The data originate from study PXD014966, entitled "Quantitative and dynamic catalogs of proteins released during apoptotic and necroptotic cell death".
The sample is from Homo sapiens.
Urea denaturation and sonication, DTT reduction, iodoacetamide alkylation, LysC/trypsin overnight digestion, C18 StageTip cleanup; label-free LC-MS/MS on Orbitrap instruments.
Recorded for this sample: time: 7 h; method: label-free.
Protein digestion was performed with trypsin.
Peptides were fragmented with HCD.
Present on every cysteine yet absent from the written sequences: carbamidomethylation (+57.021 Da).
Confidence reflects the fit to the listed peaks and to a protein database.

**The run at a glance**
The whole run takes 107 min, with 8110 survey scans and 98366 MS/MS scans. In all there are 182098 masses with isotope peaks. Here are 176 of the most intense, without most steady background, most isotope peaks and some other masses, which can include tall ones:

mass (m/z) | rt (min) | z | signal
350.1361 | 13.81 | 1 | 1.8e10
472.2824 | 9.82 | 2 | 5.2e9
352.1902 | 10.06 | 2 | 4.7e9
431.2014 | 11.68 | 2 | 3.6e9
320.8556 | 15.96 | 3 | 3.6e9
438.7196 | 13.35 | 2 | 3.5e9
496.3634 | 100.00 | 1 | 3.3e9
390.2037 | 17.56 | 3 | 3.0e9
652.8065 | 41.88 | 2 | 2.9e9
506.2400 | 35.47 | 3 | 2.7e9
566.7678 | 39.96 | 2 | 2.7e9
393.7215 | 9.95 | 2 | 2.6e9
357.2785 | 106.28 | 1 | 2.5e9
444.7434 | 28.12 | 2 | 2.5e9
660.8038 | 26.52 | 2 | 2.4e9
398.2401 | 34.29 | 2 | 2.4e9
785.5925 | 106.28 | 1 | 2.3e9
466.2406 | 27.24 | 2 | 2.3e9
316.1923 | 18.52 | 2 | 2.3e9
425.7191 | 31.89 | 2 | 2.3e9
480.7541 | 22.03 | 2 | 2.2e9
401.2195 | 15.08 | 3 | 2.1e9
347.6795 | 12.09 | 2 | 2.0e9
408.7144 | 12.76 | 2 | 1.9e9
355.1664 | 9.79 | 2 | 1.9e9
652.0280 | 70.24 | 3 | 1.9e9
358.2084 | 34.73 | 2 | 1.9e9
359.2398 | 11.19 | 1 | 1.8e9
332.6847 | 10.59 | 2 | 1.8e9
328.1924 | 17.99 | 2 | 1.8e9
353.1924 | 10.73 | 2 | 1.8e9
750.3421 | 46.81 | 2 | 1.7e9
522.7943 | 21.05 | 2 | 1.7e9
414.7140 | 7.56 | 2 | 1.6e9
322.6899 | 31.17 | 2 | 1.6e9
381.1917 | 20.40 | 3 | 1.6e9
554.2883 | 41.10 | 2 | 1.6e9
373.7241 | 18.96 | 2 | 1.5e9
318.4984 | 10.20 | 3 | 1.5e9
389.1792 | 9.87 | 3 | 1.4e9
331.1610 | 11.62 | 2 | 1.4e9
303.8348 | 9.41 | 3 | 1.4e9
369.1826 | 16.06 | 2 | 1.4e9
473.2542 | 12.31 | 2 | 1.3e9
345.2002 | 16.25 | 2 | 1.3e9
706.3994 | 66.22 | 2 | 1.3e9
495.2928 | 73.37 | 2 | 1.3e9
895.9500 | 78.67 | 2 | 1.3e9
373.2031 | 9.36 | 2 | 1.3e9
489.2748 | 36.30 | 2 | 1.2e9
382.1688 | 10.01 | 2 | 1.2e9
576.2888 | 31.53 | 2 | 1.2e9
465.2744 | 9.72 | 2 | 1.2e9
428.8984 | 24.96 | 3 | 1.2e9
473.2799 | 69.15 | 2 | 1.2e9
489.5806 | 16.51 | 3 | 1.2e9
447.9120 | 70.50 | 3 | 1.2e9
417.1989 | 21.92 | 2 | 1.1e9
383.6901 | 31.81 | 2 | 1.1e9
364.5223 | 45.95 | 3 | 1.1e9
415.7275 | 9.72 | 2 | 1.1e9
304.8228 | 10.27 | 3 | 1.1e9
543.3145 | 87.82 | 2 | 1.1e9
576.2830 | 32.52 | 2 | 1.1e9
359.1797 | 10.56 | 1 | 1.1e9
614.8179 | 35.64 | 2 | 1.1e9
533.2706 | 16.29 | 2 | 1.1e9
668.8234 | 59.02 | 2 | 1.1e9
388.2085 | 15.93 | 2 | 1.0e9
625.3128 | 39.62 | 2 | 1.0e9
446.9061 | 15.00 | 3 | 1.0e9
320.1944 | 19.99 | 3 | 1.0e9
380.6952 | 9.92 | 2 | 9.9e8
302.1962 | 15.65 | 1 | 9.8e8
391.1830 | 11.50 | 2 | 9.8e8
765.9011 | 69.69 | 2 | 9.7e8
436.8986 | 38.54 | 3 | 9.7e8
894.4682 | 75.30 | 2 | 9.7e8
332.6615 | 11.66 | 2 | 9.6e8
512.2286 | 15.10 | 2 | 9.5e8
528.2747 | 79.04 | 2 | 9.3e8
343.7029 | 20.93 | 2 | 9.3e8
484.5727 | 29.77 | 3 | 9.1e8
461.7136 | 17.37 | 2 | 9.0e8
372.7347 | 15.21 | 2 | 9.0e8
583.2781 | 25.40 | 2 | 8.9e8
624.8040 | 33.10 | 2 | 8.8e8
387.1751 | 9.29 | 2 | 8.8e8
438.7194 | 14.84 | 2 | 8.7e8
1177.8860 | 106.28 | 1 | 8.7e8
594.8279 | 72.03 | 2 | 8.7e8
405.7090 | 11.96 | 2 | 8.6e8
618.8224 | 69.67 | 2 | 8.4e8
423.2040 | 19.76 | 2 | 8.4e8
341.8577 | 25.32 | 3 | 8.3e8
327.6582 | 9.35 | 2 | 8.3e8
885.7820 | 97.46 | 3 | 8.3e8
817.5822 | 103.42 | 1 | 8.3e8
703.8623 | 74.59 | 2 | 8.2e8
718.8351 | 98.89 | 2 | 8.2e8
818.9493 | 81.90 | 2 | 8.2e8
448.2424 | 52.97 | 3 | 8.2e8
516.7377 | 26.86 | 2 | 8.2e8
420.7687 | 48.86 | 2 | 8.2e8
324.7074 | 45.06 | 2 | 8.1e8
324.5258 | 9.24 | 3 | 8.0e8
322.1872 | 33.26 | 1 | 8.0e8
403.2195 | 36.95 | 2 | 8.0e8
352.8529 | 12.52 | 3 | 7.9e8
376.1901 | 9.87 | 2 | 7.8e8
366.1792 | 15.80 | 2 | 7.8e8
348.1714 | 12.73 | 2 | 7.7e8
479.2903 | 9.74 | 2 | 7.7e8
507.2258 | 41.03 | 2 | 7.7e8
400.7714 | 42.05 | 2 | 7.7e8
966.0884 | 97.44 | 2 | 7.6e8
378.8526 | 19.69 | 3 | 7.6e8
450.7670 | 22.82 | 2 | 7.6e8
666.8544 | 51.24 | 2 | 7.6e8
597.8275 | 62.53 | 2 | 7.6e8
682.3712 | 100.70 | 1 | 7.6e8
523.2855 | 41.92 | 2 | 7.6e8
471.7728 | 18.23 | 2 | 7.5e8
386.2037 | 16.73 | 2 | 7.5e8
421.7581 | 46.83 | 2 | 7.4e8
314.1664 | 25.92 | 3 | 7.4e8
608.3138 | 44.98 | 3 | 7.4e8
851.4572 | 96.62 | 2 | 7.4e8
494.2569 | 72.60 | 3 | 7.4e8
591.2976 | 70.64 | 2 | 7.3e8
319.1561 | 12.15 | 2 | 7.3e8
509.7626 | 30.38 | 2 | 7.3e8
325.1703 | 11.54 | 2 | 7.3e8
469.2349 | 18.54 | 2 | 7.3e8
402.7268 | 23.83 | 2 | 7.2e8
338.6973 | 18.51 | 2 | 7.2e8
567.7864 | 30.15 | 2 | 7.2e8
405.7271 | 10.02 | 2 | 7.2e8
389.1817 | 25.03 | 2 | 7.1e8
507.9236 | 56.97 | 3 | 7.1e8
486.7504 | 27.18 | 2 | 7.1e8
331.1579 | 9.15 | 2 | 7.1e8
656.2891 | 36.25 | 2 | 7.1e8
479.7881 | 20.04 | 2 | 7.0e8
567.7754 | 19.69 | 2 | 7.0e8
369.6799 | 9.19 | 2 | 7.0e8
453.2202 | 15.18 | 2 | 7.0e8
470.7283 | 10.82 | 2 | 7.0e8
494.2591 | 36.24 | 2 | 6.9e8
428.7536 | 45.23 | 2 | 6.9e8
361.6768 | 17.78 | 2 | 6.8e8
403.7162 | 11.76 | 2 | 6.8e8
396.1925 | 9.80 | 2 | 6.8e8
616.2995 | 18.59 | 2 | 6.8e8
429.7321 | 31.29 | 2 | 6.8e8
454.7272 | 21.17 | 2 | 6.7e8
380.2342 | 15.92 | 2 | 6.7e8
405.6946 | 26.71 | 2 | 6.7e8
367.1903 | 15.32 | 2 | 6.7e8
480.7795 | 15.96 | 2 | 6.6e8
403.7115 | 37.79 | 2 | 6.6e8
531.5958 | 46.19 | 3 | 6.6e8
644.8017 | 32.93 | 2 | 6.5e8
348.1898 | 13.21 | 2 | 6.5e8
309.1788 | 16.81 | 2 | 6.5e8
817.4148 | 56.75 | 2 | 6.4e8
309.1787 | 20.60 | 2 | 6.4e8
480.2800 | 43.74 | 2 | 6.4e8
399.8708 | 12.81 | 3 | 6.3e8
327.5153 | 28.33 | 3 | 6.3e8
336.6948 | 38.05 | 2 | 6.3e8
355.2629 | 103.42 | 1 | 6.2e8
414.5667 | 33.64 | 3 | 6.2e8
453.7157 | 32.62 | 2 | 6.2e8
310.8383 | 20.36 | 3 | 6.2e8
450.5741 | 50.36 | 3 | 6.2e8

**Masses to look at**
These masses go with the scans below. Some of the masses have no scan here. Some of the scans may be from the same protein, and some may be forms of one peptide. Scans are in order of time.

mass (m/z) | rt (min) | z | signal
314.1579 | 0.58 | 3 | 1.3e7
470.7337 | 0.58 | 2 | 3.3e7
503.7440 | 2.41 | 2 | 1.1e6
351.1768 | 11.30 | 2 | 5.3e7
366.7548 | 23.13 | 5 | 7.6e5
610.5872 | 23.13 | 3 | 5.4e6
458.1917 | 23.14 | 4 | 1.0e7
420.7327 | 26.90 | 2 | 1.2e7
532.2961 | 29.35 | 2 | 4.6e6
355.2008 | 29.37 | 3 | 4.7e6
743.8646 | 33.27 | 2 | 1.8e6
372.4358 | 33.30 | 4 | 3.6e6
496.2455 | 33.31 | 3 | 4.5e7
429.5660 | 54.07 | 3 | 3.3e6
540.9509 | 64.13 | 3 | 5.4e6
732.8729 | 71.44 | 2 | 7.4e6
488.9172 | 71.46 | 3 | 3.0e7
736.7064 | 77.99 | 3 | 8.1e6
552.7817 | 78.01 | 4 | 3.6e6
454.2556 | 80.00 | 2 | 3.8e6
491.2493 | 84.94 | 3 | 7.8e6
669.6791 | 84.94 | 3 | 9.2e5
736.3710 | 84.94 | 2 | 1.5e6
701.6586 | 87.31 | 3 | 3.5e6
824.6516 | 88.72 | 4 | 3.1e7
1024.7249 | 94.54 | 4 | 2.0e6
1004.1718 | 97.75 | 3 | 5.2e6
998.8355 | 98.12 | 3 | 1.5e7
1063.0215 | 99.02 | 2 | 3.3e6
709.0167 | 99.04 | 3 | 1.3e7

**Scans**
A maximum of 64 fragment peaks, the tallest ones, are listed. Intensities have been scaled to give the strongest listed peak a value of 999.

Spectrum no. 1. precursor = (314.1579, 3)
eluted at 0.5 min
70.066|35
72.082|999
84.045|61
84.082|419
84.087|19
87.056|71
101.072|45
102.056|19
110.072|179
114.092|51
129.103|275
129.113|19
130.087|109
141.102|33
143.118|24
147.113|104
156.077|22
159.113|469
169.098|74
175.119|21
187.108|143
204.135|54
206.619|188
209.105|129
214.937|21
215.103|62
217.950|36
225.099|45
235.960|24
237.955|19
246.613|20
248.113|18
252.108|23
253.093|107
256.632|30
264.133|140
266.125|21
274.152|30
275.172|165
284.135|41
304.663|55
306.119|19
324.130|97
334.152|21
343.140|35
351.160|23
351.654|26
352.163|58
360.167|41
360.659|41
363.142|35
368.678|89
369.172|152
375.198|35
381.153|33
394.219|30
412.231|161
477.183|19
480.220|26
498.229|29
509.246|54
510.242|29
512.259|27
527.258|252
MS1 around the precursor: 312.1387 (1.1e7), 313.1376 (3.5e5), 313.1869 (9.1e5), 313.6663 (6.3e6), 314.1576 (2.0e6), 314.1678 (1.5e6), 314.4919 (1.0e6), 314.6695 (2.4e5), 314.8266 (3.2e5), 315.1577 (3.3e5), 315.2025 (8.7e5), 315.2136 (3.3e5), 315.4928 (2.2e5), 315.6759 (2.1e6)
Explained peaks: 147.113 is y1 +K, 375.198 is y3 +NN, 512.259 is y4 +H, 256.632 is y4^2, 187.108 is b2 +SV, 129.103 is y1-H2O, 130.087 is y1-NH3, 369.172 is y6-NH3^2, 169.098 is b2-H2O, 159.113 is a2, 252.108 is int. NH, 72.082 is immonium V, 84.045 is immonium Q-NH3, 84.082 is immonium K-NH3, 87.056 is immonium N, 101.072 is immonium Q, 110.072 is immonium H
First choice: SVQNHNNK - 98%
Source protein: Clathrin heavy chain 1 (CLTC, Q00610)

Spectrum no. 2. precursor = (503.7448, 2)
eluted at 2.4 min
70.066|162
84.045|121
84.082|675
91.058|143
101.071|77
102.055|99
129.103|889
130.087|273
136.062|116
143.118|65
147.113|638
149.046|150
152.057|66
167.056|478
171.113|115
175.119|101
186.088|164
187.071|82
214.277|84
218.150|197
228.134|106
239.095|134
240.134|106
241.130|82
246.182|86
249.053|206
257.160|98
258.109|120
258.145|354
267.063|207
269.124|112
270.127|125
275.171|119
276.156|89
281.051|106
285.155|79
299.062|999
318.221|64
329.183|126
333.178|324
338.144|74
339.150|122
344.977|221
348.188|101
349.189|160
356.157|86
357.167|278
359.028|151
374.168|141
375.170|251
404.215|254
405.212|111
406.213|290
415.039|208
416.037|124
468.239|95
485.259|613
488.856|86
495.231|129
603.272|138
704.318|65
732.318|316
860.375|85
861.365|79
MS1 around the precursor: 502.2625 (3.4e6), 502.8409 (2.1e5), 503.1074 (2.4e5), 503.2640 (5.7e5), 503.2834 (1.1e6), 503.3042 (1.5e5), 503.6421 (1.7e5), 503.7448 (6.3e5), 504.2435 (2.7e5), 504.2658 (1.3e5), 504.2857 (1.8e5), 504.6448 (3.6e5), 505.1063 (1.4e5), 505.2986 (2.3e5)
Explained peaks: 147.113 is y1 +K, 275.171 is y2 +Q, 404.215 is y3 +E, 375.170 is y6^2 +ESE, 603.272 is b5, 732.318 is b6 +E, 860.375 is b7 +Q, 129.103 is y1-H2O, 130.087 is y1-NH3, 257.160 is y2-H2O, 258.145 is y2-NH3, 241.130 is b2-NH3, 704.318 is a6, 495.231 is prec-NH3^2, 84.045 is immonium E-H2O, 84.082 is immonium K-NH3, 101.071 is immonium Q, 102.055 is immonium E
First choice: TRESEEQK - 98%
Source protein: Glutamate dehydrogenase 1, mitochondrial (GLUD1, P00367)

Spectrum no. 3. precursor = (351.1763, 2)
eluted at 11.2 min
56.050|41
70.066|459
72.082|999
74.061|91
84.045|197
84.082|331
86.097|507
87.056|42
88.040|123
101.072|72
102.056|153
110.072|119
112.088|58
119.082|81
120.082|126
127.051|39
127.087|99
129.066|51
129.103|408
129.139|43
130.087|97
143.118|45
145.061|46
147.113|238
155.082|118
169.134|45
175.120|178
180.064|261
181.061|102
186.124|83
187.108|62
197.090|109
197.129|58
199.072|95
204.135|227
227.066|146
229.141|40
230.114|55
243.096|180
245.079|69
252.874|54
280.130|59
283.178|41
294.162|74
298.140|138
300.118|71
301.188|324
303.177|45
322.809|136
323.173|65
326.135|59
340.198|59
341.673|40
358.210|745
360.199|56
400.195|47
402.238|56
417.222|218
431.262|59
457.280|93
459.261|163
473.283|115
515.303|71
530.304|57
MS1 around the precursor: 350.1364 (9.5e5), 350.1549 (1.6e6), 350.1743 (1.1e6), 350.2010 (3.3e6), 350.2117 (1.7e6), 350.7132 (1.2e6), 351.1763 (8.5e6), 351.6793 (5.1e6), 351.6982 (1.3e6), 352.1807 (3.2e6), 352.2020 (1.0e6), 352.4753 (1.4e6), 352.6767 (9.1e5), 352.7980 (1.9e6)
Explained peaks: 147.113 is y1 +K, 204.135 is y2 +G, 301.188 is y3 +P, 358.210 is y4 +G, 457.280 is y5 +V, 229.141 is y5^2, 245.079 is b2 +ED, 129.103 is y1-H2O, 130.087 is y1-NH3, 186.124 is y2-H2O, 187.108 is y2-NH3, 283.178 is y3-H2O, 340.198 is y4-H2O, 227.066 is b2-H2O, 326.135 is b3-H2O, 102.056 is a1, 127.087 is int. GP-CO, 155.082 is int. GP, 70.066 is immonium P, 72.082 is immonium V, 84.045 is immonium E-H2O, 84.082 is immonium K-NH3, 88.040 is immonium D
First choice: EDVGPGK - 99%
Source protein: Aldo-keto reductase family 1 member A1 (AKR1A1, P14550)

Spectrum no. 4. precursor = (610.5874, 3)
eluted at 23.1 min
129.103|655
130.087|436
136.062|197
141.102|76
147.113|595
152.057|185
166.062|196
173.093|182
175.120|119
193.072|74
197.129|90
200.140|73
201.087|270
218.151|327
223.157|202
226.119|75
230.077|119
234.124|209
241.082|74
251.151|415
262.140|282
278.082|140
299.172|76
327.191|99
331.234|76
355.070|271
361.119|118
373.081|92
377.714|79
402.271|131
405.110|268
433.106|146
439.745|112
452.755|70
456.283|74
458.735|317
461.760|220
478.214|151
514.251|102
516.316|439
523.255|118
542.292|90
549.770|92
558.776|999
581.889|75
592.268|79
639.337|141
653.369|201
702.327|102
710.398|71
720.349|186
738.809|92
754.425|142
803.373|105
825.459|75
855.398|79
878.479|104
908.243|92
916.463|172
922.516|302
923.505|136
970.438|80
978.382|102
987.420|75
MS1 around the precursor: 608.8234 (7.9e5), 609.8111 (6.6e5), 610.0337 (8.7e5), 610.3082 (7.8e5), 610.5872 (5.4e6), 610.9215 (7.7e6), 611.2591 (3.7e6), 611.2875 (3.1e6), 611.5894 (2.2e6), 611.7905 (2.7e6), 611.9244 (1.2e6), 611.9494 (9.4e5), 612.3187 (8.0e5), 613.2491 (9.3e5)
Explained peaks: 147.113 is y1 +K, 218.151 is y2 +A, 331.234 is y3 +L, 402.271 is y4 +A, 516.316 is y5 +N, 653.369 is y6 +H, 327.191 is y6^2, 754.425 is y7 +T, 377.714 is y7^2, 825.459 is y8 +A, 922.516 is y9 +P, 461.760 is y9^2, 251.151 is b2 +IH, 433.106 is b3 +E[+52.9115], 908.243 is b7, 129.103 is y1-H2O, 130.087 is y1-NH3, 200.140 is y2-H2O, 452.755 is y9-H2O^2, 223.157 is a2, 405.110 is a3, 299.172 is int. NAL
First choice: IHEGCEEPATHNALAK, carrying an iron(III) ion in place of three protons (+52.911 Da) at an undetermined site - 90%
Source protein: Clathrin heavy chain 1 (CLTC, Q00610)

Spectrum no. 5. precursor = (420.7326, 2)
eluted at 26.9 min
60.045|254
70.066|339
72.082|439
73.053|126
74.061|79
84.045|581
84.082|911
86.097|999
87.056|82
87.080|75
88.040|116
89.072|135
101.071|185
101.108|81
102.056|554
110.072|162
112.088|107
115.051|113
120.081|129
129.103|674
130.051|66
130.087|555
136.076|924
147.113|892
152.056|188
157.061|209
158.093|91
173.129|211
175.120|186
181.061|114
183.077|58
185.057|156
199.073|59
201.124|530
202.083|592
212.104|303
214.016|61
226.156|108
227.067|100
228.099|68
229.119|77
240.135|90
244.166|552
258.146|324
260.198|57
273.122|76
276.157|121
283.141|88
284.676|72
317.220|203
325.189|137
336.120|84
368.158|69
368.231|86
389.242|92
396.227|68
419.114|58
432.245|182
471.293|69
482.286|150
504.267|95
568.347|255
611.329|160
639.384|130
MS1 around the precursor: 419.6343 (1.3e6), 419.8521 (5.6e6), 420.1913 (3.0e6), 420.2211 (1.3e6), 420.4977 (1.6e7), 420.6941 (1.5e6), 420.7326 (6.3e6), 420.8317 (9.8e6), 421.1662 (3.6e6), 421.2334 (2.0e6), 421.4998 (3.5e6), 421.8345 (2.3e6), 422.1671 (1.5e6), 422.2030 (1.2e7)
Explained peaks: 147.113 is y1 +K, 244.166 is y2 +P, 471.293 is y4 +NI, 568.347 is y5 +P, 284.676 is y5^2, 639.384 is y6 +A, 202.083 is b2 +SN, 273.122 is b3 +A, 129.103 is y1-H2O, 130.087 is y1-NH3, 226.156 is y2-H2O, 185.057 is b2-NH3, 60.045 is a1, 283.141 is int. NAP, 325.189 is int. PNI, 396.227 is int. APNI, 70.066 is immonium P, 84.082 is immonium K-NH3, 86.097 is immonium L/I, 87.056 is immonium N, 101.108 is immonium K
First choice: SNAPNIPK - 99%
Source protein: Oligosaccharyltransferase complex subunit OSTC (OSTC, Q9NRP0)

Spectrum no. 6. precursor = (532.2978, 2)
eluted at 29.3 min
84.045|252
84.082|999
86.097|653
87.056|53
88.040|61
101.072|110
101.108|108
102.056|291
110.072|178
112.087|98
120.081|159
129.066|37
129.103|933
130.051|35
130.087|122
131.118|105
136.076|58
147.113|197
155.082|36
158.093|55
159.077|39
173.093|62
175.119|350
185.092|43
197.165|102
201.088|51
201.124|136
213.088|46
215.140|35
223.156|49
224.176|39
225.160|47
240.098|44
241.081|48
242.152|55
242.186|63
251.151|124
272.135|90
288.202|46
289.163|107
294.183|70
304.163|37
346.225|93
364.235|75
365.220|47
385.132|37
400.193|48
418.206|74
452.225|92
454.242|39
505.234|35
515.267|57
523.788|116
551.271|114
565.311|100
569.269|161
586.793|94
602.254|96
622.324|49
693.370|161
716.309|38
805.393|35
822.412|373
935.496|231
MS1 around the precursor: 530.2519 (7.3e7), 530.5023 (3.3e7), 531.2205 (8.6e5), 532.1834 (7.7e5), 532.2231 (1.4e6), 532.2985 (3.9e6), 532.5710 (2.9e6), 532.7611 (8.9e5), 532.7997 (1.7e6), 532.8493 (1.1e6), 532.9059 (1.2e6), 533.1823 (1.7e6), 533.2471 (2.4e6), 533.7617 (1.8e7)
Explained peaks: 175.119 is y1 +R, 289.163 is y2 +N, 452.225 is y3 +Y, 565.311 is y4 +L, 693.370 is y5 +Q, 822.412 is y6 +E, 935.496 is y7 +L, 242.186 is b2 +KL, 158.093 is y1-NH3, 272.135 is y2-NH3, 805.393 is y6-NH3, 224.176 is b2-H2O, 225.160 is b2-NH3, 101.108 is a1, 523.788 is prec-NH3^2, 84.045 is immonium E-H2O, 84.082 is immonium K-NH3, 86.097 is immonium L/I, 87.056 is immonium N, 101.072 is immonium Q, 102.056 is immonium E, 112.087 is immonium R-NH3, 136.076 is immonium Y
First choice: KLEQLYNR - 99%
Source protein: DCN1-like protein 1 (DCUN1D1, Q96GG9)
Probable second peptide in the scan: RPAEDM[+15.9949]EEEQAFK (3+), giving 147.113 is y1, 294.183 is y2, 365.220 is y3, 454.242 is b4, 569.269 is b5, 622.324 is y5, 716.309 is b6

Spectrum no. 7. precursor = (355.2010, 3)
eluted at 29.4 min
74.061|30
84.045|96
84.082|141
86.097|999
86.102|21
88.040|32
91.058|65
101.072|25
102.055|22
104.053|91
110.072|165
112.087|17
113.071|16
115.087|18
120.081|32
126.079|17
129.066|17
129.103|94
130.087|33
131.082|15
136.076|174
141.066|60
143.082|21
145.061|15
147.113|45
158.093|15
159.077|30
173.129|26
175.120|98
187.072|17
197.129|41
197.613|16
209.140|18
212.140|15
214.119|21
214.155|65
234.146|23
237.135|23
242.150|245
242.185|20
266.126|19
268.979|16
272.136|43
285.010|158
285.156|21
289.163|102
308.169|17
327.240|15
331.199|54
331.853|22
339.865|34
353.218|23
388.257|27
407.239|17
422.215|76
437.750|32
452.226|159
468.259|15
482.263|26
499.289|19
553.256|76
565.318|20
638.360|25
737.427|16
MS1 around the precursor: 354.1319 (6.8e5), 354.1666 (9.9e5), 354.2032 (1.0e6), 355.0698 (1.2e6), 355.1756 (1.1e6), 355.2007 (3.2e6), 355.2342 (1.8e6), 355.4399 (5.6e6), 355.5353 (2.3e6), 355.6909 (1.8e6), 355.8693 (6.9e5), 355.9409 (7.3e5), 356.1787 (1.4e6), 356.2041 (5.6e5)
The same neutral mass as scan 6, in a different charge state and at about the same time. Shared peaks include that scan's b2, y1, y2, y3 and y4.
Explained peaks: 175.120 is y1 +R, 289.163 is y2 +N, 452.226 is y3 +Y, 565.318 is y4 +L, 468.259 is y7^2 +LEQ, 242.185 is b2 +KL, 499.289 is b4 +EQ, 158.093 is y1-NH3, 272.136 is y2-NH3, 353.218 is b3-H2O, 482.263 is b4-NH3, 214.155 is int. QL-CO, 242.150 is int. QL, 84.045 is immonium E-H2O, 84.082 is immonium K-NH3, 86.097 is immonium L/I, 101.072 is immonium Q, 102.055 is immonium E, 112.087 is immonium R-NH3, 136.076 is immonium Y
First choice: KLEQLYNR - 99%
Source protein: DCN1-like protein 1 (DCUN1D1, Q96GG9)

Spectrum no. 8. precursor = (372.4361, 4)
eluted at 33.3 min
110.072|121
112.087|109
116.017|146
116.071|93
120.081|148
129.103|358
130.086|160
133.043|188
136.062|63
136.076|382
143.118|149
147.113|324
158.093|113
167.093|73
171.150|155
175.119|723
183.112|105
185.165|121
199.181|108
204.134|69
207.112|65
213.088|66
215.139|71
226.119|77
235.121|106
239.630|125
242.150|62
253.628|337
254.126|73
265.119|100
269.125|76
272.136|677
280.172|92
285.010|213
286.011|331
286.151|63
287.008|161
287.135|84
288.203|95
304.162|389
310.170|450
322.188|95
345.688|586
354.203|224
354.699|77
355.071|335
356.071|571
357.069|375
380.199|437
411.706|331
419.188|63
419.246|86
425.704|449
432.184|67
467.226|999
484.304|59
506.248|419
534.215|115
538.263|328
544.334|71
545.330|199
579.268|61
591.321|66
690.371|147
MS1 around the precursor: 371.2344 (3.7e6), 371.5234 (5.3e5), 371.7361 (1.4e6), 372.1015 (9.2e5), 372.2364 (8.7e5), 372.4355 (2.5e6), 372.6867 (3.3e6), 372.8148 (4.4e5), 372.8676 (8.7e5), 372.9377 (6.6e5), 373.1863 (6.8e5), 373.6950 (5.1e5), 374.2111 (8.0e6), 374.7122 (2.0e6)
Explained peaks: 175.119 is y1 +R, 304.162 is y2 +E, 467.226 is y3 +Y, 538.263 is y4 +A, 272.136 is b2 +RD, 506.248 is b4 +PH, 253.628 is b4^2, 310.170 is b5^2 +L, 690.371 is b6 +A, 345.688 is b6^2, 425.704 is b7^2 +C, 158.093 is y1-NH3, 286.151 is y2-H2O, 287.135 is y2-NH3, 254.126 is b2-H2O, 213.088 is int. DP, 235.121 is int. PH, 322.188 is int. HLA, 579.268 is int. PHLAC, 110.072 is immonium H, 112.087 is immonium R-NH3, 133.043 is immonium C(cam), 136.076 is immonium Y
First choice: RDPHLACVAYER - 99%
Source protein: Clathrin heavy chain 1 (CLTC, Q00610) (or a close relative)

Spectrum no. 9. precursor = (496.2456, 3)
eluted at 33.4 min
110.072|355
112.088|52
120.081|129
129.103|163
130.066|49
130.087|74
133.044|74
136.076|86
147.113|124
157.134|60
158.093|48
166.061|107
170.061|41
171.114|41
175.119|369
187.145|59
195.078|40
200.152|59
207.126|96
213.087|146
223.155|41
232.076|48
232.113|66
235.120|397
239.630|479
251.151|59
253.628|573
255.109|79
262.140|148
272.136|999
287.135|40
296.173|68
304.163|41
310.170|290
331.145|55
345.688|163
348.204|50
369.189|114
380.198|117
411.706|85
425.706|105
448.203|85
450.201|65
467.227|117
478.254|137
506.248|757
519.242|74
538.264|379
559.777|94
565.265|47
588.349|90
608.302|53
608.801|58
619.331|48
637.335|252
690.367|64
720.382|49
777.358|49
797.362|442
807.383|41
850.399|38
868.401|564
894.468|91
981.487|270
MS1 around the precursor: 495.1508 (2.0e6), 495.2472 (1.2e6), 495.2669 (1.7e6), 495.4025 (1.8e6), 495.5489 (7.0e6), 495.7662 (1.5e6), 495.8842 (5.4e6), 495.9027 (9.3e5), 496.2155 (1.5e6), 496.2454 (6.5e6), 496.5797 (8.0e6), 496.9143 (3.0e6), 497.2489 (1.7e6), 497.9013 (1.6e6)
The same neutral mass as scan 8, at another charge and at about the same time. Recurring here: scan 8's b5^2, b6, b6^2, b7^2, y1, y2, y3 and y4.
Explained peaks: 175.119 is y1 +R, 304.163 is y2 +E, 467.227 is y3 +Y, 538.264 is y4 +A, 637.335 is y5 +V, 797.362 is y6 +C, 868.401 is y7 +A, 981.487 is y8 +L, 559.777 is y9^2 +H, 608.302 is y10^2 +P, 272.136 is b2 +RD, 369.189 is b3 +P, 506.248 is b4 +H, 253.628 is b4^2, 619.331 is b5 +L, 310.170 is b5^2, 690.367 is b6 +A, 345.688 is b6^2, 850.399 is b7 +C, 425.706 is b7^2, 158.093 is y1-NH3, 287.135 is y2-NH3, 450.201 is y3-NH3, 255.109 is b2-NH3, 478.254 is a4, 171.114 is int. VA, 207.126 is int. PH-CO, 213.087 is int. DP, 223.155 is int. HL-CO, 232.076 is int. AC, 235.120 is int. PH, 251.151 is int. HL, 331.145 is int. ACV, 348.204 is int. PHL, 110.072 is immonium H, 112.088 is immonium R-NH3, 133.044 is immonium C(cam), 136.076 is immonium Y, 608.801 is y10^2+i
First choice: RDPHLACVAYER - 99%
Source protein: Clathrin heavy chain 1 (CLTC, Q00610) (or a close relative)

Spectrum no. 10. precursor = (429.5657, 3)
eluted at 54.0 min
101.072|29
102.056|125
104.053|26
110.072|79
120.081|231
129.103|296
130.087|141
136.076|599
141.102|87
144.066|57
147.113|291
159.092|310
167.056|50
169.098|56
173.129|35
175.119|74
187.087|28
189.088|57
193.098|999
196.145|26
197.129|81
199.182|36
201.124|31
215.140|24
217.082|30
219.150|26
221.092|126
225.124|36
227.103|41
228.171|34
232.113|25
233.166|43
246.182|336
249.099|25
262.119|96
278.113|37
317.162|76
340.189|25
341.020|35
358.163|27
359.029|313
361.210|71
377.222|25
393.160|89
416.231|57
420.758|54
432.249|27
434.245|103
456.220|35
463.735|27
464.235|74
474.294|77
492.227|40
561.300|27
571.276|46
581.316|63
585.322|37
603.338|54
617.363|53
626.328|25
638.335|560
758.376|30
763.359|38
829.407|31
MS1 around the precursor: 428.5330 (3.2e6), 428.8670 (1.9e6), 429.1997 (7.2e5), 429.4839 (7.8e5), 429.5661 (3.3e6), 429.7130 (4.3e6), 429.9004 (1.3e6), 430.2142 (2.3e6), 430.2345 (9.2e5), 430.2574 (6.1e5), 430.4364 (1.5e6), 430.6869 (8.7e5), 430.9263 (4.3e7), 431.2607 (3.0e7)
Explained peaks: 147.113 is y1 +K, 246.182 is y2 +V, 361.210 is y3 +D, 474.294 is y4 +I, 603.338 is y5 +E, 217.082 is b2 +DT, 571.276 is b5 +KPE, 129.103 is y1-H2O, 130.087 is y1-NH3, 228.171 is y2-H2O, 585.322 is y5-H2O, 189.088 is a2, 102.056 is immonium E
First choice: DTKPELEIDVK - 99%
Source protein: Nibrin (NBN, O60934)
Probable second peptide in the scan: GYGFGMVK (2+), giving 221.092 is b2, 278.113 is b3, 377.222 is y3, 434.245 is y4, 581.316 is y5, 638.335 is y6

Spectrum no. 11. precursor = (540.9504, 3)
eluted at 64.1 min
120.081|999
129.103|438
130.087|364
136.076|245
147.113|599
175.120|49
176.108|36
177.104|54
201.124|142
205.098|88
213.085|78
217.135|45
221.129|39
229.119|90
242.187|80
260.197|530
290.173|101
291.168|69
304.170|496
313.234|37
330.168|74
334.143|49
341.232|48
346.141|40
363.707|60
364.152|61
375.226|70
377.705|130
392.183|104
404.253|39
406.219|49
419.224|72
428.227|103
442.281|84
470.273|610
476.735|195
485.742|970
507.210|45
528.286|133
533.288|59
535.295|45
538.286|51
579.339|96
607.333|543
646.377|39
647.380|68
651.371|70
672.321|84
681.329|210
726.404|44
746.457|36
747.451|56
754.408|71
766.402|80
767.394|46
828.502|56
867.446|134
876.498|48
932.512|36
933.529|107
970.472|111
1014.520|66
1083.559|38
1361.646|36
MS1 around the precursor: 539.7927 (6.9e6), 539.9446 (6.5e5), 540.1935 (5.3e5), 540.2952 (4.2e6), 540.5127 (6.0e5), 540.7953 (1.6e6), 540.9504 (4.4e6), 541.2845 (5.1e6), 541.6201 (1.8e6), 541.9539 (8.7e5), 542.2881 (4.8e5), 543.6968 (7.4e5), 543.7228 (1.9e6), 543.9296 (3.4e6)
Explained peaks: 147.113 is y1 +K, 260.197 is y2 +I, 375.226 is y3 +D, 538.286 is y4 +Y, 651.371 is y5 +L, 766.402 is y6 +D, 867.446 is y7 +T, 1014.520 is y8 +F, 341.232 is b3 +RAL, 470.273 is b4 +E, 607.333 is b5 +H, 304.170 is b5^2, 754.408 is b6 +F, 377.705 is b6^2, 428.227 is b7^2 +T, 970.472 is b8 +D, 485.742 is b8^2, 1083.559 is b9 +L, 1361.646 is b11 +YD, 681.329 is b11^2, 129.103 is y1-H2O, 130.087 is y1-NH3, 242.187 is y2-H2O, 419.224 is b7-H2O^2, 476.735 is b8-H2O^2, 672.321 is b11-H2O^2, 313.234 is a3, 442.281 is a4, 579.339 is a5, 726.404 is a6, 201.124 is int. DL-CO, 229.119 is int. DL, 330.168 is int. TDL, 346.141 is int. FTD-H2O, 364.152 is int. FTD, 392.183 is int. DLY, 507.210 is int. DLYD, 120.081 is immonium F, 136.076 is immonium Y
First choice: RALEHFTDLYDIK - 99%
Source protein: Clathrin heavy chain 1 (CLTC, Q00610)

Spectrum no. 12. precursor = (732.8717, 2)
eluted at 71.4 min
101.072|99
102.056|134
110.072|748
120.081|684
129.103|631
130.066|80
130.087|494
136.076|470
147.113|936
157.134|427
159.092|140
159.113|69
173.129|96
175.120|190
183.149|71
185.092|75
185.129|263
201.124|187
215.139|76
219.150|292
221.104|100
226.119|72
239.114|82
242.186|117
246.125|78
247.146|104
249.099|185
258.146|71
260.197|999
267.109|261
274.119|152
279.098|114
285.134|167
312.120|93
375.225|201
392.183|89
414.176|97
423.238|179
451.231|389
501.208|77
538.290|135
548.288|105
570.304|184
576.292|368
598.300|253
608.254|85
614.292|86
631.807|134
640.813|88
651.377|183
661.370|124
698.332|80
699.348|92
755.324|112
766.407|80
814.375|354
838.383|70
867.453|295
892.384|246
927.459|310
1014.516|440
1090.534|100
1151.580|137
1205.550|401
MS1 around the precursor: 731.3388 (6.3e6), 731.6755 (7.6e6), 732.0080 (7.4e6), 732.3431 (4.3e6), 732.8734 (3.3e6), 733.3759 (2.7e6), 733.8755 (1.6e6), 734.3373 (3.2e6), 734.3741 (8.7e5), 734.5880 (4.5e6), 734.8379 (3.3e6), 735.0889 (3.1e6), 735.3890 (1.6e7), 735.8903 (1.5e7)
Relative to scan 11, this peptide measures about 156.10 Da lighter. Shared peaks include that scan's y1, y2, y3, y4, y5, y6, y7 and y8. Shifted by that mass: scan 11's b3 to 185.129 (b2 here), b5 to 451.231 (b4 here), b6 to 598.300 (b5 here), b8 to 814.375 (b7 here), b9 to 927.459 (b8 here).
Explained peaks: 147.113 is y1 +K, 260.197 is y2 +I, 375.225 is y3 +D, 538.290 is y4 +Y, 651.377 is y5 +L, 766.407 is y6 +D, 867.453 is y7 +T, 1014.516 is y8 +F, 1151.580 is y9 +H, 576.292 is y9^2, 640.813 is y10^2 +E, 185.129 is b2 +AL, 451.231 is b4 +EH, 598.300 is b5 +F, 699.348 is b6 +T, 814.375 is b7 +D, 927.459 is b8 +L, 1205.550 is b10 +YD, 129.103 is y1-H2O, 130.087 is y1-NH3, 242.186 is y2-H2O, 631.807 is y10-H2O^2, 157.134 is a2, 423.238 is a4, 570.304 is a5, 239.114 is int. EH-CO, 249.099 is int. EH-H2O, 267.109 is int. EH, 279.098 is int. YD, 285.134 is int. HF, 392.183 is int. DLY, 414.176 is int. EHF, 501.208 is int. HFTD, 102.056 is immonium E, 110.072 is immonium H, 120.081 is immonium F, 136.076 is immonium Y
First choice: ALEHFTDLYDIK - 99%
Source protein: Clathrin heavy chain 1 (CLTC, Q00610)

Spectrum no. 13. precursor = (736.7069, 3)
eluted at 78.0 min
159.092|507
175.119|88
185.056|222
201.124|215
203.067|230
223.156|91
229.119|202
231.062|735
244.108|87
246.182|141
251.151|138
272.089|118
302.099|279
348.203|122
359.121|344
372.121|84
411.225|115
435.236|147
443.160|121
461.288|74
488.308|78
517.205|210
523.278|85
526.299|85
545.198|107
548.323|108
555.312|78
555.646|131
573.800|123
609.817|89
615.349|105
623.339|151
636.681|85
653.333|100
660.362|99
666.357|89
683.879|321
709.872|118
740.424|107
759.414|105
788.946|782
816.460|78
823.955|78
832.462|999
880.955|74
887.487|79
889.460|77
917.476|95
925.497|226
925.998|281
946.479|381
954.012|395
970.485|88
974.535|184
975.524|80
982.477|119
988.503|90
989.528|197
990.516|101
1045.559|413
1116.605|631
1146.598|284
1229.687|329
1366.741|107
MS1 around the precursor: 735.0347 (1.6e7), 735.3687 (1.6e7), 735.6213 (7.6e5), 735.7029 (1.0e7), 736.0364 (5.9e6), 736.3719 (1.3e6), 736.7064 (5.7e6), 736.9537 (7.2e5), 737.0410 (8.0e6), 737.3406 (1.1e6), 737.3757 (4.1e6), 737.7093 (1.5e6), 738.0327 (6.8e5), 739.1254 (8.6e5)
Explained peaks: 246.182 is y2 +VK, 488.308 is y4 +EI, 816.460 is y7 +GRD, 887.487 is y8 +A, 974.535 is y9 +S, 1045.559 is y10 +A, 1116.605 is y11 +A, 1229.687 is y12 +I, 615.349 is y12^2, 1366.741 is y13 +H, 683.879 is y13^2, 740.424 is y14^2 +L, 788.946 is y15^2 +P, 832.462 is y16^2 +S, 925.497 is y17^2 +W, 954.012 is y18^2 +G, 989.528 is y19^2 +A, 231.062 is b2 +DD, 302.099 is b3 +A, 359.121 is b4 +G, 545.198 is b5 +W, 823.955 is y16-NH3^2, 203.067 is a2, 517.205 is a5, 223.156 is int. LH-CO, 244.108 is int. GW, 251.151 is int. LH, 348.203 is int. PLH, 435.236 is int. SPLH, 461.288 is int. PLHI, 159.092 is immonium W, 925.998 is y17^2+i
First choice: DDAGWSPLHIAASAGRDEIVK - 99%
Source protein: 26S proteasome non-ATPase regulatory subunit 10 (PSMD10, O75832)

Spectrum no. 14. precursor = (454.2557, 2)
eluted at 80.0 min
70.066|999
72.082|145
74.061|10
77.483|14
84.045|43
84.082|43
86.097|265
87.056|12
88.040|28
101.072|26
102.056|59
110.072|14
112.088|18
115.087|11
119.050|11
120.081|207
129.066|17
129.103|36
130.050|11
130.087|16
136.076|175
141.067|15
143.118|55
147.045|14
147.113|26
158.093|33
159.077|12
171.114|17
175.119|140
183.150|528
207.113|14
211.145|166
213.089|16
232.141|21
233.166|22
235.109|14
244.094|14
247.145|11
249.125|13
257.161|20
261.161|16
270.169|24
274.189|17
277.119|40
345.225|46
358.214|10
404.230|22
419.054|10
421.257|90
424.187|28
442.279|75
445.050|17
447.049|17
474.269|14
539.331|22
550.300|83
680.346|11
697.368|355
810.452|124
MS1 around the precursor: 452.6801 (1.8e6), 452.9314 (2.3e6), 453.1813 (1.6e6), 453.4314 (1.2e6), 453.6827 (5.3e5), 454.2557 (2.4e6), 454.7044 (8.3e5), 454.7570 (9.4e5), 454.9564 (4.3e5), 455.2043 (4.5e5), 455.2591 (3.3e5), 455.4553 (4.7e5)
Explained peaks: 175.119 is y1 +R, 274.189 is y2 +V, 421.257 is y3 +F, 550.300 is y4 +E, 697.368 is y5 +F, 810.452 is y6 +L, 211.145 is b2 +PL, 358.214 is b3 +F, 158.093 is y1-NH3, 257.161 is y2-NH3, 404.230 is y3-NH3, 680.346 is y5-NH3, 183.150 is a2, 233.166 is int. LF-CO, 247.145 is int. FV, 249.125 is int. FE-CO, 261.161 is int. LF, 277.119 is int. FE, 424.187 is int. FEF, 70.066 is immonium P, 72.082 is immonium V, 84.045 is immonium E-H2O, 86.097 is immonium L/I, 102.056 is immonium E, 112.088 is immonium R-NH3, 120.081 is immonium F
First choice: PLFEFVR - 99%
Source protein: Elongator complex protein 6 (ELP6, Q0PNE2)

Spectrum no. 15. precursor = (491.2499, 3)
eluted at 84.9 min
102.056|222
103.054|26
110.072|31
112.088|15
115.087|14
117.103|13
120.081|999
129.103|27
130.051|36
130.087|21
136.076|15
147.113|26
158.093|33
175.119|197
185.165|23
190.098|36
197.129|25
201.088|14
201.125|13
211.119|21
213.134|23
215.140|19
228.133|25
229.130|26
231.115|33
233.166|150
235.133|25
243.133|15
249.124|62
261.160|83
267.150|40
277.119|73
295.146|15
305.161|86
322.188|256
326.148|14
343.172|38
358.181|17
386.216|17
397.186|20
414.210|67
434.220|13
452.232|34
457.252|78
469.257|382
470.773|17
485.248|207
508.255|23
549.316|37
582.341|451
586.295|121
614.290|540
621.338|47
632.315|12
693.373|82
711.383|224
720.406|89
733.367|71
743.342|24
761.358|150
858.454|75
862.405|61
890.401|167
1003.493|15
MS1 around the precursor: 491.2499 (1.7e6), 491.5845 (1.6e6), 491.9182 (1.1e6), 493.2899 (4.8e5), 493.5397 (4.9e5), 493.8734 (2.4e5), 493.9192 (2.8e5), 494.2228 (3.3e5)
Explained peaks: 175.119 is y1 +R, 322.188 is y2 +F, 469.257 is y3 +F, 235.133 is y3^2, 582.341 is y4 +L, 711.383 is y5 +E, 858.454 is y6 +F, 343.172 is b3 +ARD, 414.210 is b4 +A, 485.248 is b5 +A, 614.290 is b6 +E, 761.358 is b7 +F, 890.401 is b8 +E, 1003.493 is b9 +L, 158.093 is y1-NH3, 305.161 is y2-NH3, 452.232 is y3-NH3, 693.373 is y5-H2O, 211.119 is b2-NH3, 326.148 is b3-NH3, 397.186 is b4-NH3, 743.342 is b7-H2O, 386.216 is a4, 457.252 is a5, 586.295 is a6, 733.367 is a7, 862.405 is a8, 201.088 is int. AE, 215.140 is int. EL-CO, 233.166 is int. LF-CO, 243.133 is int. EL, 249.124 is int. EF-CO, 261.160 is int. LF, 267.150 is int. FF-CO, 277.119 is int. EF, 295.146 is int. FF, 102.056 is immonium E, 112.088 is immonium R-NH3, 120.081 is immonium F
First choice: ARDAAEFELFFR - 99%
Source protein: Nicotinate phosphoribosyltransferase (NAPRT, Q6XQN6)

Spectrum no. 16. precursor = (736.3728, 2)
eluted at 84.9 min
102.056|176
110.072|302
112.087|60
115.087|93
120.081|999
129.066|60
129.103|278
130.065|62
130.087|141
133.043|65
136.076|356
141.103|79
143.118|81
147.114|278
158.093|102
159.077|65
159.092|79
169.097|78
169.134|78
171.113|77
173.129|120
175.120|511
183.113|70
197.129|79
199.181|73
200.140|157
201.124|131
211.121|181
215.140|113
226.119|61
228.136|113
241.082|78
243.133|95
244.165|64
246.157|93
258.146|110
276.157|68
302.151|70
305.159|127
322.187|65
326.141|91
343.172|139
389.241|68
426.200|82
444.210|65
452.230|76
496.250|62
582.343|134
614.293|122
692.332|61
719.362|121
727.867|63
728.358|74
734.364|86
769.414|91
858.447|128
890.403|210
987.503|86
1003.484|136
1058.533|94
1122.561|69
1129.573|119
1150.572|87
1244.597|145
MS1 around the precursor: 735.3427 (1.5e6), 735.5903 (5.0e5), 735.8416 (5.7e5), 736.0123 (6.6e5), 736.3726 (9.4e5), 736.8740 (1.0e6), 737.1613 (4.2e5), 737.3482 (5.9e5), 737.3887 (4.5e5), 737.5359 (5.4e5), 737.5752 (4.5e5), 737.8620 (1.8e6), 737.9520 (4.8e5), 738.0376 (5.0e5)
The same neutral mass as scan 15, at another charge and at about the same time. Recurring here: scan 15's b3, b6, b8, b9, y1, y2, y4 and y6.
Explained peaks: 175.120 is y1 +R, 322.187 is y2 +F, 582.343 is y4 +LF, 858.447 is y6 +FE, 987.503 is y7 +E, 1058.533 is y8 +A, 1129.573 is y9 +A, 1244.597 is y10 +D, 343.172 is b3 +ARD, 614.293 is b6 +AAE, 890.403 is b8 +FE, 1003.484 is b9 +L, 1150.572 is b10 +F, 158.093 is y1-NH3, 305.159 is y2-NH3, 452.230 is y3-NH3, 692.332 is y11-NH3^2, 211.121 is b2-NH3, 326.141 is b3-NH3, 1122.561 is a10, 727.867 is prec-NH3^2, 215.140 is int. EL-CO, 243.133 is int. EL, 102.056 is immonium E, 112.087 is immonium R-NH3, 120.081 is immonium F
First choice: ARDAAEFELFFR - 99%
Source protein: Nicotinate phosphoribosyltransferase (NAPRT, Q6XQN6)

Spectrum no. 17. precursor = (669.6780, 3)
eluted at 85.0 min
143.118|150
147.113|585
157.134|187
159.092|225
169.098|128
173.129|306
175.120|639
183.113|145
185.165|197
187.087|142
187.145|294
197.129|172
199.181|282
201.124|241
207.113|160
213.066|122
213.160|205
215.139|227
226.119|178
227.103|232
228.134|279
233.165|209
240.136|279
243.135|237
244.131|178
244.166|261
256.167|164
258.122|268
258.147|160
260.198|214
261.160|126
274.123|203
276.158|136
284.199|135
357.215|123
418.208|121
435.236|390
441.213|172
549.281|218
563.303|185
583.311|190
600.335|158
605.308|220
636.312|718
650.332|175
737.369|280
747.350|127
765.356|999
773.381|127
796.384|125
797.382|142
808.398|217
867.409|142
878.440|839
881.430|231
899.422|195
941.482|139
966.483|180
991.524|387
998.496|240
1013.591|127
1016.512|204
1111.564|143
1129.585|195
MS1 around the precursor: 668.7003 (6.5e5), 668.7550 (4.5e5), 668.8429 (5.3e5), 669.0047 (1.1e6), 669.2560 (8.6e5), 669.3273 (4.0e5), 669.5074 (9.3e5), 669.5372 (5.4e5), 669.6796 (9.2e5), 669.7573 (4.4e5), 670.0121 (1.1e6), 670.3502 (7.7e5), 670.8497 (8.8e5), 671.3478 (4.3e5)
Explained peaks: 175.120 is y1 +R, 435.236 is y3 +PY, 549.281 is y4 +N, 636.312 is y5 +S, 765.356 is y6 +E, 878.440 is y7 +L, 991.524 is y8 +L, 244.131 is b2 +KD, 583.311 is b5 +PEL, 773.381 is b6 +W[+3.9949], 1016.512 is b9 +GSV, 1129.585 is b10 +L, 418.208 is y3-NH3, 747.350 is y6-H2O, 226.119 is b2-H2O, 227.103 is b2-NH3, 899.422 is b8-H2O, 998.496 is b9-H2O, 185.165 is int. VL-CO, 213.160 is int. VL, 215.139 is int. EL-CO, 243.135 is int. EL, 357.215 is int. GSVL, 159.092 is immonium W
First choice: KDPELW[+3.9949]GSVLLESNPYR - 90%
Source protein: Clathrin heavy chain 1 (CLTC, Q00610)

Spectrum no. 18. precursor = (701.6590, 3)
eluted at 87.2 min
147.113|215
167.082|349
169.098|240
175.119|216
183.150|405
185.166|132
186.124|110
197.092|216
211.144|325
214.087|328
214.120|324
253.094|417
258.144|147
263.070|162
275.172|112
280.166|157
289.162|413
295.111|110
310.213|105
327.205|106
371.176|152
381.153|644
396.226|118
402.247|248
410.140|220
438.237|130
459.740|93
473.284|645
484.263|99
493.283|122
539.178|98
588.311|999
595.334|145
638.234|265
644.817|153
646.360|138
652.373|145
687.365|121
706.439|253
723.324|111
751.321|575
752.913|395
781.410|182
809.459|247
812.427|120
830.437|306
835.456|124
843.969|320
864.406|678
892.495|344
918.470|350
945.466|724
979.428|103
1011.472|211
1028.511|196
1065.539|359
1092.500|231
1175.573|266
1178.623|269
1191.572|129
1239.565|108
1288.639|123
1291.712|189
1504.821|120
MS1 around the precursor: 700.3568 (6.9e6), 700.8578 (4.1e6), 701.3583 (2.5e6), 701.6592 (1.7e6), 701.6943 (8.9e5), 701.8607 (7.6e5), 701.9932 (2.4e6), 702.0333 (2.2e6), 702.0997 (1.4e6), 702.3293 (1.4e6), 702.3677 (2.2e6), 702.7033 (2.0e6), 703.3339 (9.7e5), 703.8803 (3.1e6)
Explained peaks: 175.119 is y1 +R, 289.162 is y3 +GG, 402.247 is y4 +I, 473.284 is y5 +A, 588.311 is y6 +D, 830.437 is y8 +EI, 945.466 is y9 +D, 1092.500 is y10 +M[+15.9949], 1239.565 is y11 +F, 253.094 is b2 +DH, 381.153 is b3 +Q, 638.234 is b5 +PC, 751.321 is b6 +I, 864.406 is b7 +I, 1011.472 is b8 +F, 812.427 is y8-H2O, 1175.573 is y11-CH4SO, 723.324 is a6, 263.070 is int. M[+15.9949]D, 295.111 is int. FM[+15.9949], 371.176 is int. PCI, 410.140 is int. FM[+15.9949]D, 484.263 is int. PCII, 539.178 is int. FM[+15.9949]DE
First choice: DHQPCIIFM[+15.9949]DEIDAIGGR - 99%
Source protein: 26S proteasome regulatory subunit 10B (PSMC6, P62333)

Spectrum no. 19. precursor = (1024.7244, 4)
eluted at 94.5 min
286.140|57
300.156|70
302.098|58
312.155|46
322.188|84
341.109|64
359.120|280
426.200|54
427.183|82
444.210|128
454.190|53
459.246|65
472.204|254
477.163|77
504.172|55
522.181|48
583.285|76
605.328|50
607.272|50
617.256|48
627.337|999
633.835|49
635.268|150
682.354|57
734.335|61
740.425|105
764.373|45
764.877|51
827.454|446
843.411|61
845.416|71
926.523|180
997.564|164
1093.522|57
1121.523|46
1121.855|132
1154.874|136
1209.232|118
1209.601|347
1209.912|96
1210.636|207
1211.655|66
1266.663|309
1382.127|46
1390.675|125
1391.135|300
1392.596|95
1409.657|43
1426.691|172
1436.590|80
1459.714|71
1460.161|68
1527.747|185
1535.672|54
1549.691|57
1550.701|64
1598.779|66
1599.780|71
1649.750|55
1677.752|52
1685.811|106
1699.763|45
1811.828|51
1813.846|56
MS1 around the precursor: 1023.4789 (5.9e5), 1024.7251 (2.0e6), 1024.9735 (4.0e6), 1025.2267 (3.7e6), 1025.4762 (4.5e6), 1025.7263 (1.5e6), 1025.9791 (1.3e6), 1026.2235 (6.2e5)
Explained peaks: 322.188 is y2 +FR, 459.246 is y3 +H, 627.337 is y5 +PA, 740.425 is y6 +I, 827.454 is y7 +S, 926.523 is y8 +V, 997.564 is y9 +A, 605.328 is y11^2 +PD, 1266.663 is y12 +G, 633.835 is y12^2, 1426.691 is y13 +C, 1527.747 is y14 +T, 764.373 is y14^2, 1598.779 is y15 +A, 1685.811 is y16 +S, 843.411 is y16^2, 1121.523 is y31^3, 359.120 is b4, 472.204 is b5 +L, 635.268 is b6 +Y, 734.335 is b7 +V, 1409.657 is y13-NH3, 1382.127 is y25-NH3^2, 1550.701 is y28-NH3^2, 341.109 is b4-H2O, 454.190 is b5-H2O, 617.256 is b6-H2O, 444.210 is a5, 607.272 is a6, 286.140 is int. DAV, 300.156 is int. ADL, 302.098 is int. DAD, 764.877 is y14^2+i, 1121.855 is y31^3+i, 1599.780 is y15+i
First choice: GDADLYVSASSLHPSFDDYELQSATCGPDAVSIPAHFR - 90%
Source protein: UPF0669 protein C6orf120 (C6orf120, Q7Z4R8)

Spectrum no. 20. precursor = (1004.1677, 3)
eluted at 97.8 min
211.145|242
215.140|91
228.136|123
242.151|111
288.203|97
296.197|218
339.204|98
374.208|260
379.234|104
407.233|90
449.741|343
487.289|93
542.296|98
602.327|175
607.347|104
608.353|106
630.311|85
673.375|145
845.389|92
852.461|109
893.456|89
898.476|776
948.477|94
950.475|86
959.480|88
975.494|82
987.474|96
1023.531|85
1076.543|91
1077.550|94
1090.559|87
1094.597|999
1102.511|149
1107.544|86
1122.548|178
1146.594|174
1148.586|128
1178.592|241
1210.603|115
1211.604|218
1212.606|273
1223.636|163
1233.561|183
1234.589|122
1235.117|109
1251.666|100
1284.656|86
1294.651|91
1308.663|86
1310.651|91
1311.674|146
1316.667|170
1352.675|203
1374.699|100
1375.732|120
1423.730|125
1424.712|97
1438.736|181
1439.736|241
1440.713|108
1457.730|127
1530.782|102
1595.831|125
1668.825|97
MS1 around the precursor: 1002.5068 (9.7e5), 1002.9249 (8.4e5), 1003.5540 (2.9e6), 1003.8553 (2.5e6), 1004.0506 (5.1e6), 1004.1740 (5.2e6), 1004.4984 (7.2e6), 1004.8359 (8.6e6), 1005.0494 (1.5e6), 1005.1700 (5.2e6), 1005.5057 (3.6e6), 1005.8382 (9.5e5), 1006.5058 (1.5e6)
Explained peaks: 288.203 is y2 +LR, 602.327 is y5 +GQE, 673.375 is y6 +A, 898.476 is y8 +PQ, 449.741 is y8^2, 1094.597 is y10 +PV, 1223.636 is y11 +E, 1352.675 is y12 +E, 1423.730 is y13 +A, 630.311 is b7, 987.474 is b10 +PLM[+15.9949], 1102.511 is b11 +D, 1233.561 is b12 +M, 1440.713 is y27-NH3^2
First choice: LLGSDGSPLM[+15.9949]DMLQLAEEPVPQAGQELR - 85%
Source protein: Nicotinate phosphoribosyltransferase (NAPRT, Q6XQN6)

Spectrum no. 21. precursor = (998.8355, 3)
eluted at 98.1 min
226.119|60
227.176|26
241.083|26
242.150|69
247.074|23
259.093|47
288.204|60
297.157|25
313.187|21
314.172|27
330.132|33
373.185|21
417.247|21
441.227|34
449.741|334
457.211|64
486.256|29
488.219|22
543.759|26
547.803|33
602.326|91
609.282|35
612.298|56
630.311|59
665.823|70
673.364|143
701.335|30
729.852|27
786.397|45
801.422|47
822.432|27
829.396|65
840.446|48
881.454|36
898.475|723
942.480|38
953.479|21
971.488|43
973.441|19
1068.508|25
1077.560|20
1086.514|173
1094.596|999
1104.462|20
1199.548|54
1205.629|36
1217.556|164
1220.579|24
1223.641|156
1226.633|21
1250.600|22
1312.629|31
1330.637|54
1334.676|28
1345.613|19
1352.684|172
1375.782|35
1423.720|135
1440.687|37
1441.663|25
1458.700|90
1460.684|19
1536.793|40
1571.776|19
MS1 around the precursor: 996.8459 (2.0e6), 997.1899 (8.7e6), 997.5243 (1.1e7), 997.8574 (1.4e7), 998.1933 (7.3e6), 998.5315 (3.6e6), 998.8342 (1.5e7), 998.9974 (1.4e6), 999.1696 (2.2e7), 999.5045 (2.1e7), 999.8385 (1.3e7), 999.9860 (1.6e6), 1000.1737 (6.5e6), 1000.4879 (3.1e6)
Compared with scan 20, the neutral mass is about 16.00 Da lighter. Recurring here: that scan's y5, y6, y8, y8^2, y10, y11, y12 and y13. Moved by the same mass: scan 20's b10 to 971.488, b11 to 1086.514, b12 to 1217.556.
Explained peaks: 288.204 is y2 +LR, 417.247 is y3 +E, 602.326 is y5 +GQ, 673.364 is y6 +A, 801.422 is y7 +Q, 898.475 is y8 +P, 449.741 is y8^2, 1094.596 is y10 +PV, 547.803 is y10^2, 1223.641 is y11 +E, 1352.684 is y12 +E, 1423.720 is y13 +A, 1536.793 is y14 +L, 1312.629 is y24^2, 227.176 is b2 +LL, 486.256 is b5 +GSD, 630.311 is b7 +GS, 840.446 is b9 +PL, 971.488 is b10 +M, 1086.514 is b11 +D, 1217.556 is b12 +M, 1330.637 is b13 +L, 1458.700 is b14 +Q, 1571.776 is b15 +L, 881.454 is y8-NH3, 441.227 is y8-NH3^2, 1077.560 is y10-NH3, 1205.629 is y11-H2O, 1334.676 is y12-H2O, 612.298 is b7-H2O, 822.432 is b9-H2O, 953.479 is b10-H2O, 1068.508 is b11-H2O, 1199.548 is b12-H2O, 1440.687 is b14-H2O, 1441.663 is b14-NH3, 226.119 is int. PQ, 241.083 is int. EE-H2O, 242.150 is int. LQ, 247.074 is int. MD, 259.093 is int. EE, 297.157 is int. PQA, 313.187 is int. QLA, 314.172 is int. LAE, 330.132 is int. AEE, 457.211 is int. PLMD, 488.219 is int. DMLQ, 701.335 is int. PLMDML
First choice: LLGSDGSPLMDMLQLAEEPVPQAGQELR - 99%
Source protein: Nicotinate phosphoribosyltransferase (NAPRT, Q6XQN6)

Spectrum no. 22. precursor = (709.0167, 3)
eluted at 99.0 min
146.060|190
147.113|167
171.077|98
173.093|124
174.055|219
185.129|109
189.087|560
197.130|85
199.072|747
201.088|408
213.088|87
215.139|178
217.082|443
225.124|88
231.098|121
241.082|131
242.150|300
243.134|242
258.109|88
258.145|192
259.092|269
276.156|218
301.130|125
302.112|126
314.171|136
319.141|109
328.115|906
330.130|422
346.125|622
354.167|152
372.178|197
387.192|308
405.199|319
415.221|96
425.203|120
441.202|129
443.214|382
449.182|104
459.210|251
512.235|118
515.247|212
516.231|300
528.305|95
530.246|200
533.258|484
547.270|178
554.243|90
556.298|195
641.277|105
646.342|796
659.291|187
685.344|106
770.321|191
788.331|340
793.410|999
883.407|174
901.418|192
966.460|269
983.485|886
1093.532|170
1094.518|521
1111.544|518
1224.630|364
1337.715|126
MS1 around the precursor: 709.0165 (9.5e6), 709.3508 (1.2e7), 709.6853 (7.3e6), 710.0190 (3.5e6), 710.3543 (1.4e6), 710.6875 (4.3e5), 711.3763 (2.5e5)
Explained peaks: 147.113 is y1 +K, 276.156 is y2 +E, 405.199 is y3 +E, 533.258 is y4 +Q, 646.342 is y5 +L, 793.410 is y6 +F, 983.485 is y7 +W[+3.9949], 1111.544 is y8 +Q, 1224.630 is y9 +L, 1337.715 is y10 +L, 217.082 is b2 +DT, 346.125 is b3 +E, 459.210 is b4 +L, 530.246 is b5 +A, 659.291 is b6 +E, 788.331 is b7 +E, 901.418 is b8 +L, 258.145 is y2-H2O, 387.192 is y3-H2O, 515.247 is y4-H2O, 516.231 is y4-NH3, 966.460 is y7-NH3, 1093.532 is y8-H2O, 1094.518 is y8-NH3, 547.270 is y8-H2O^2, 199.072 is b2-H2O, 328.115 is b3-H2O, 441.202 is b4-H2O, 512.235 is b5-H2O, 641.277 is b6-H2O, 770.321 is b7-H2O, 883.407 is b8-H2O, 189.087 is a2, 173.093 is int. AE-CO, 185.129 is int. LA, 201.088 is int. AE, 213.088 is int. TE-H2O, 215.139 is int. EL-CO, 225.124 is int. EL-H2O, 231.098 is int. TE, 241.082 is int. EE-H2O, 242.150 is int. LQ, 243.134 is int. EL, 258.109 is int. QE, 259.092 is int. EE, 314.171 is int. ELA, 319.141 is int. QW[+3.9949], 330.130 is int. AEE, 354.167 is int. EEL-H2O, 372.178 is int. EEL, 415.221 is int. TELA, 443.214 is int. ELAE
First choice: DTELAEELLQW[+3.9949]FLQEEK - 90%
Source protein: Clathrin heavy chain 1 (CLTC, Q00610)

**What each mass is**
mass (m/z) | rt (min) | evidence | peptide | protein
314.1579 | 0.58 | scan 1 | SVQNHNNK | CLTC
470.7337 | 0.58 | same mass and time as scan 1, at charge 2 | SVQNHNNK | CLTC
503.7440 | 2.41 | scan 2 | TRESEEQK | GLUD1
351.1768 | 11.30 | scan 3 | EDVGPGK | AKR1A1
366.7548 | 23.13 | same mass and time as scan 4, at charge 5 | IHEGCEEPATHNALAK, carrying an iron(III) ion in place of three protons (+52.911 Da) at an undetermined site | CLTC
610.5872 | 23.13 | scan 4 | IHEGCEEPATHNALAK, carrying an iron(III) ion in place of three protons (+52.911 Da) at an undetermined site | CLTC
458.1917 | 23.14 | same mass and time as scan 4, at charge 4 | IHEGCEEPATHNALAK plus an iron(III) ion in place of three protons (+52.911 Da), site not determined | CLTC
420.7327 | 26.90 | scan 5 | SNAPNIPK | OSTC
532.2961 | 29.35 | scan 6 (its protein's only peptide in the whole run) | KLEQLYNR | DCUN1D1 (rests on one peptide)
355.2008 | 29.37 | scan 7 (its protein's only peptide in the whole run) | KLEQLYNR | DCUN1D1 (rests on one peptide)
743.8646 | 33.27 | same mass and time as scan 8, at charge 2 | RDPHLACVAYER | CLTC (or a close relative)
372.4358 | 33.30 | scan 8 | RDPHLACVAYER | CLTC (or a close relative)
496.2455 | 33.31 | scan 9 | RDPHLACVAYER | CLTC (or a close relative)
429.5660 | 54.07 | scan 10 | DTKPELEIDVK | NBN
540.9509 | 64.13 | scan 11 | RALEHFTDLYDIK | CLTC
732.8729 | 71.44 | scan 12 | ALEHFTDLYDIK | CLTC
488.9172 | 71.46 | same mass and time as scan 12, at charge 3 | ALEHFTDLYDIK | CLTC
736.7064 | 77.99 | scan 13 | DDAGWSPLHIAASAGRDEIVK | PSMD10
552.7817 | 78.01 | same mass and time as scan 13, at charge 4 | DDAGWSPLHIAASAGRDEIVK | PSMD10
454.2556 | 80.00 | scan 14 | PLFEFVR | ELP6
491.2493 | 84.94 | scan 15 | ARDAAEFELFFR | NAPRT
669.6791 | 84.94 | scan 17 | KDPELW[+3.9949]GSVLLESNPYR | CLTC
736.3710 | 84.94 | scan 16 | ARDAAEFELFFR | NAPRT
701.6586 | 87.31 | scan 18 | DHQPCIIFM[+15.9949]DEIDAIGGR | PSMC6
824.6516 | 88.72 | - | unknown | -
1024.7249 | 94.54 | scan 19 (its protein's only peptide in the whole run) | GDADLYVSASSLHPSFDDYELQSATCGPDAVSIPAHFR | C6orf120 (rests on one peptide)
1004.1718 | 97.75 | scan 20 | LLGSDGSPLM[+15.9949]DMLQLAEEPVPQAGQELR | NAPRT
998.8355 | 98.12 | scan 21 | LLGSDGSPLMDMLQLAEEPVPQAGQELR | NAPRT
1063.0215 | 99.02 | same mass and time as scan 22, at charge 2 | DTELAEELLQW[+3.9949]FLQEEK | CLTC
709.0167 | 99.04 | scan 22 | DTELAEELLQW[+3.9949]FLQEEK | CLTC

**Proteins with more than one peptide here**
- Scans 1, 4, 8, 9, 11, 12, 17 and 22: 7 peptides of Clathrin heavy chain 1 (CLTC, Q00610). These scans cover residues 625-637, 866-881, 912-923, 951-967, 1454-1461 and 1546-1562 of its 1675 residues. 1 of the peptides could also come from a close relative.
- Scans 15, 16, 20 and 21: 2 peptides of Nicotinate phosphoribosyltransferase (NAPRT, Q6XQN6). These scans cover residues 35-46 and 426-453 of its 538 residues.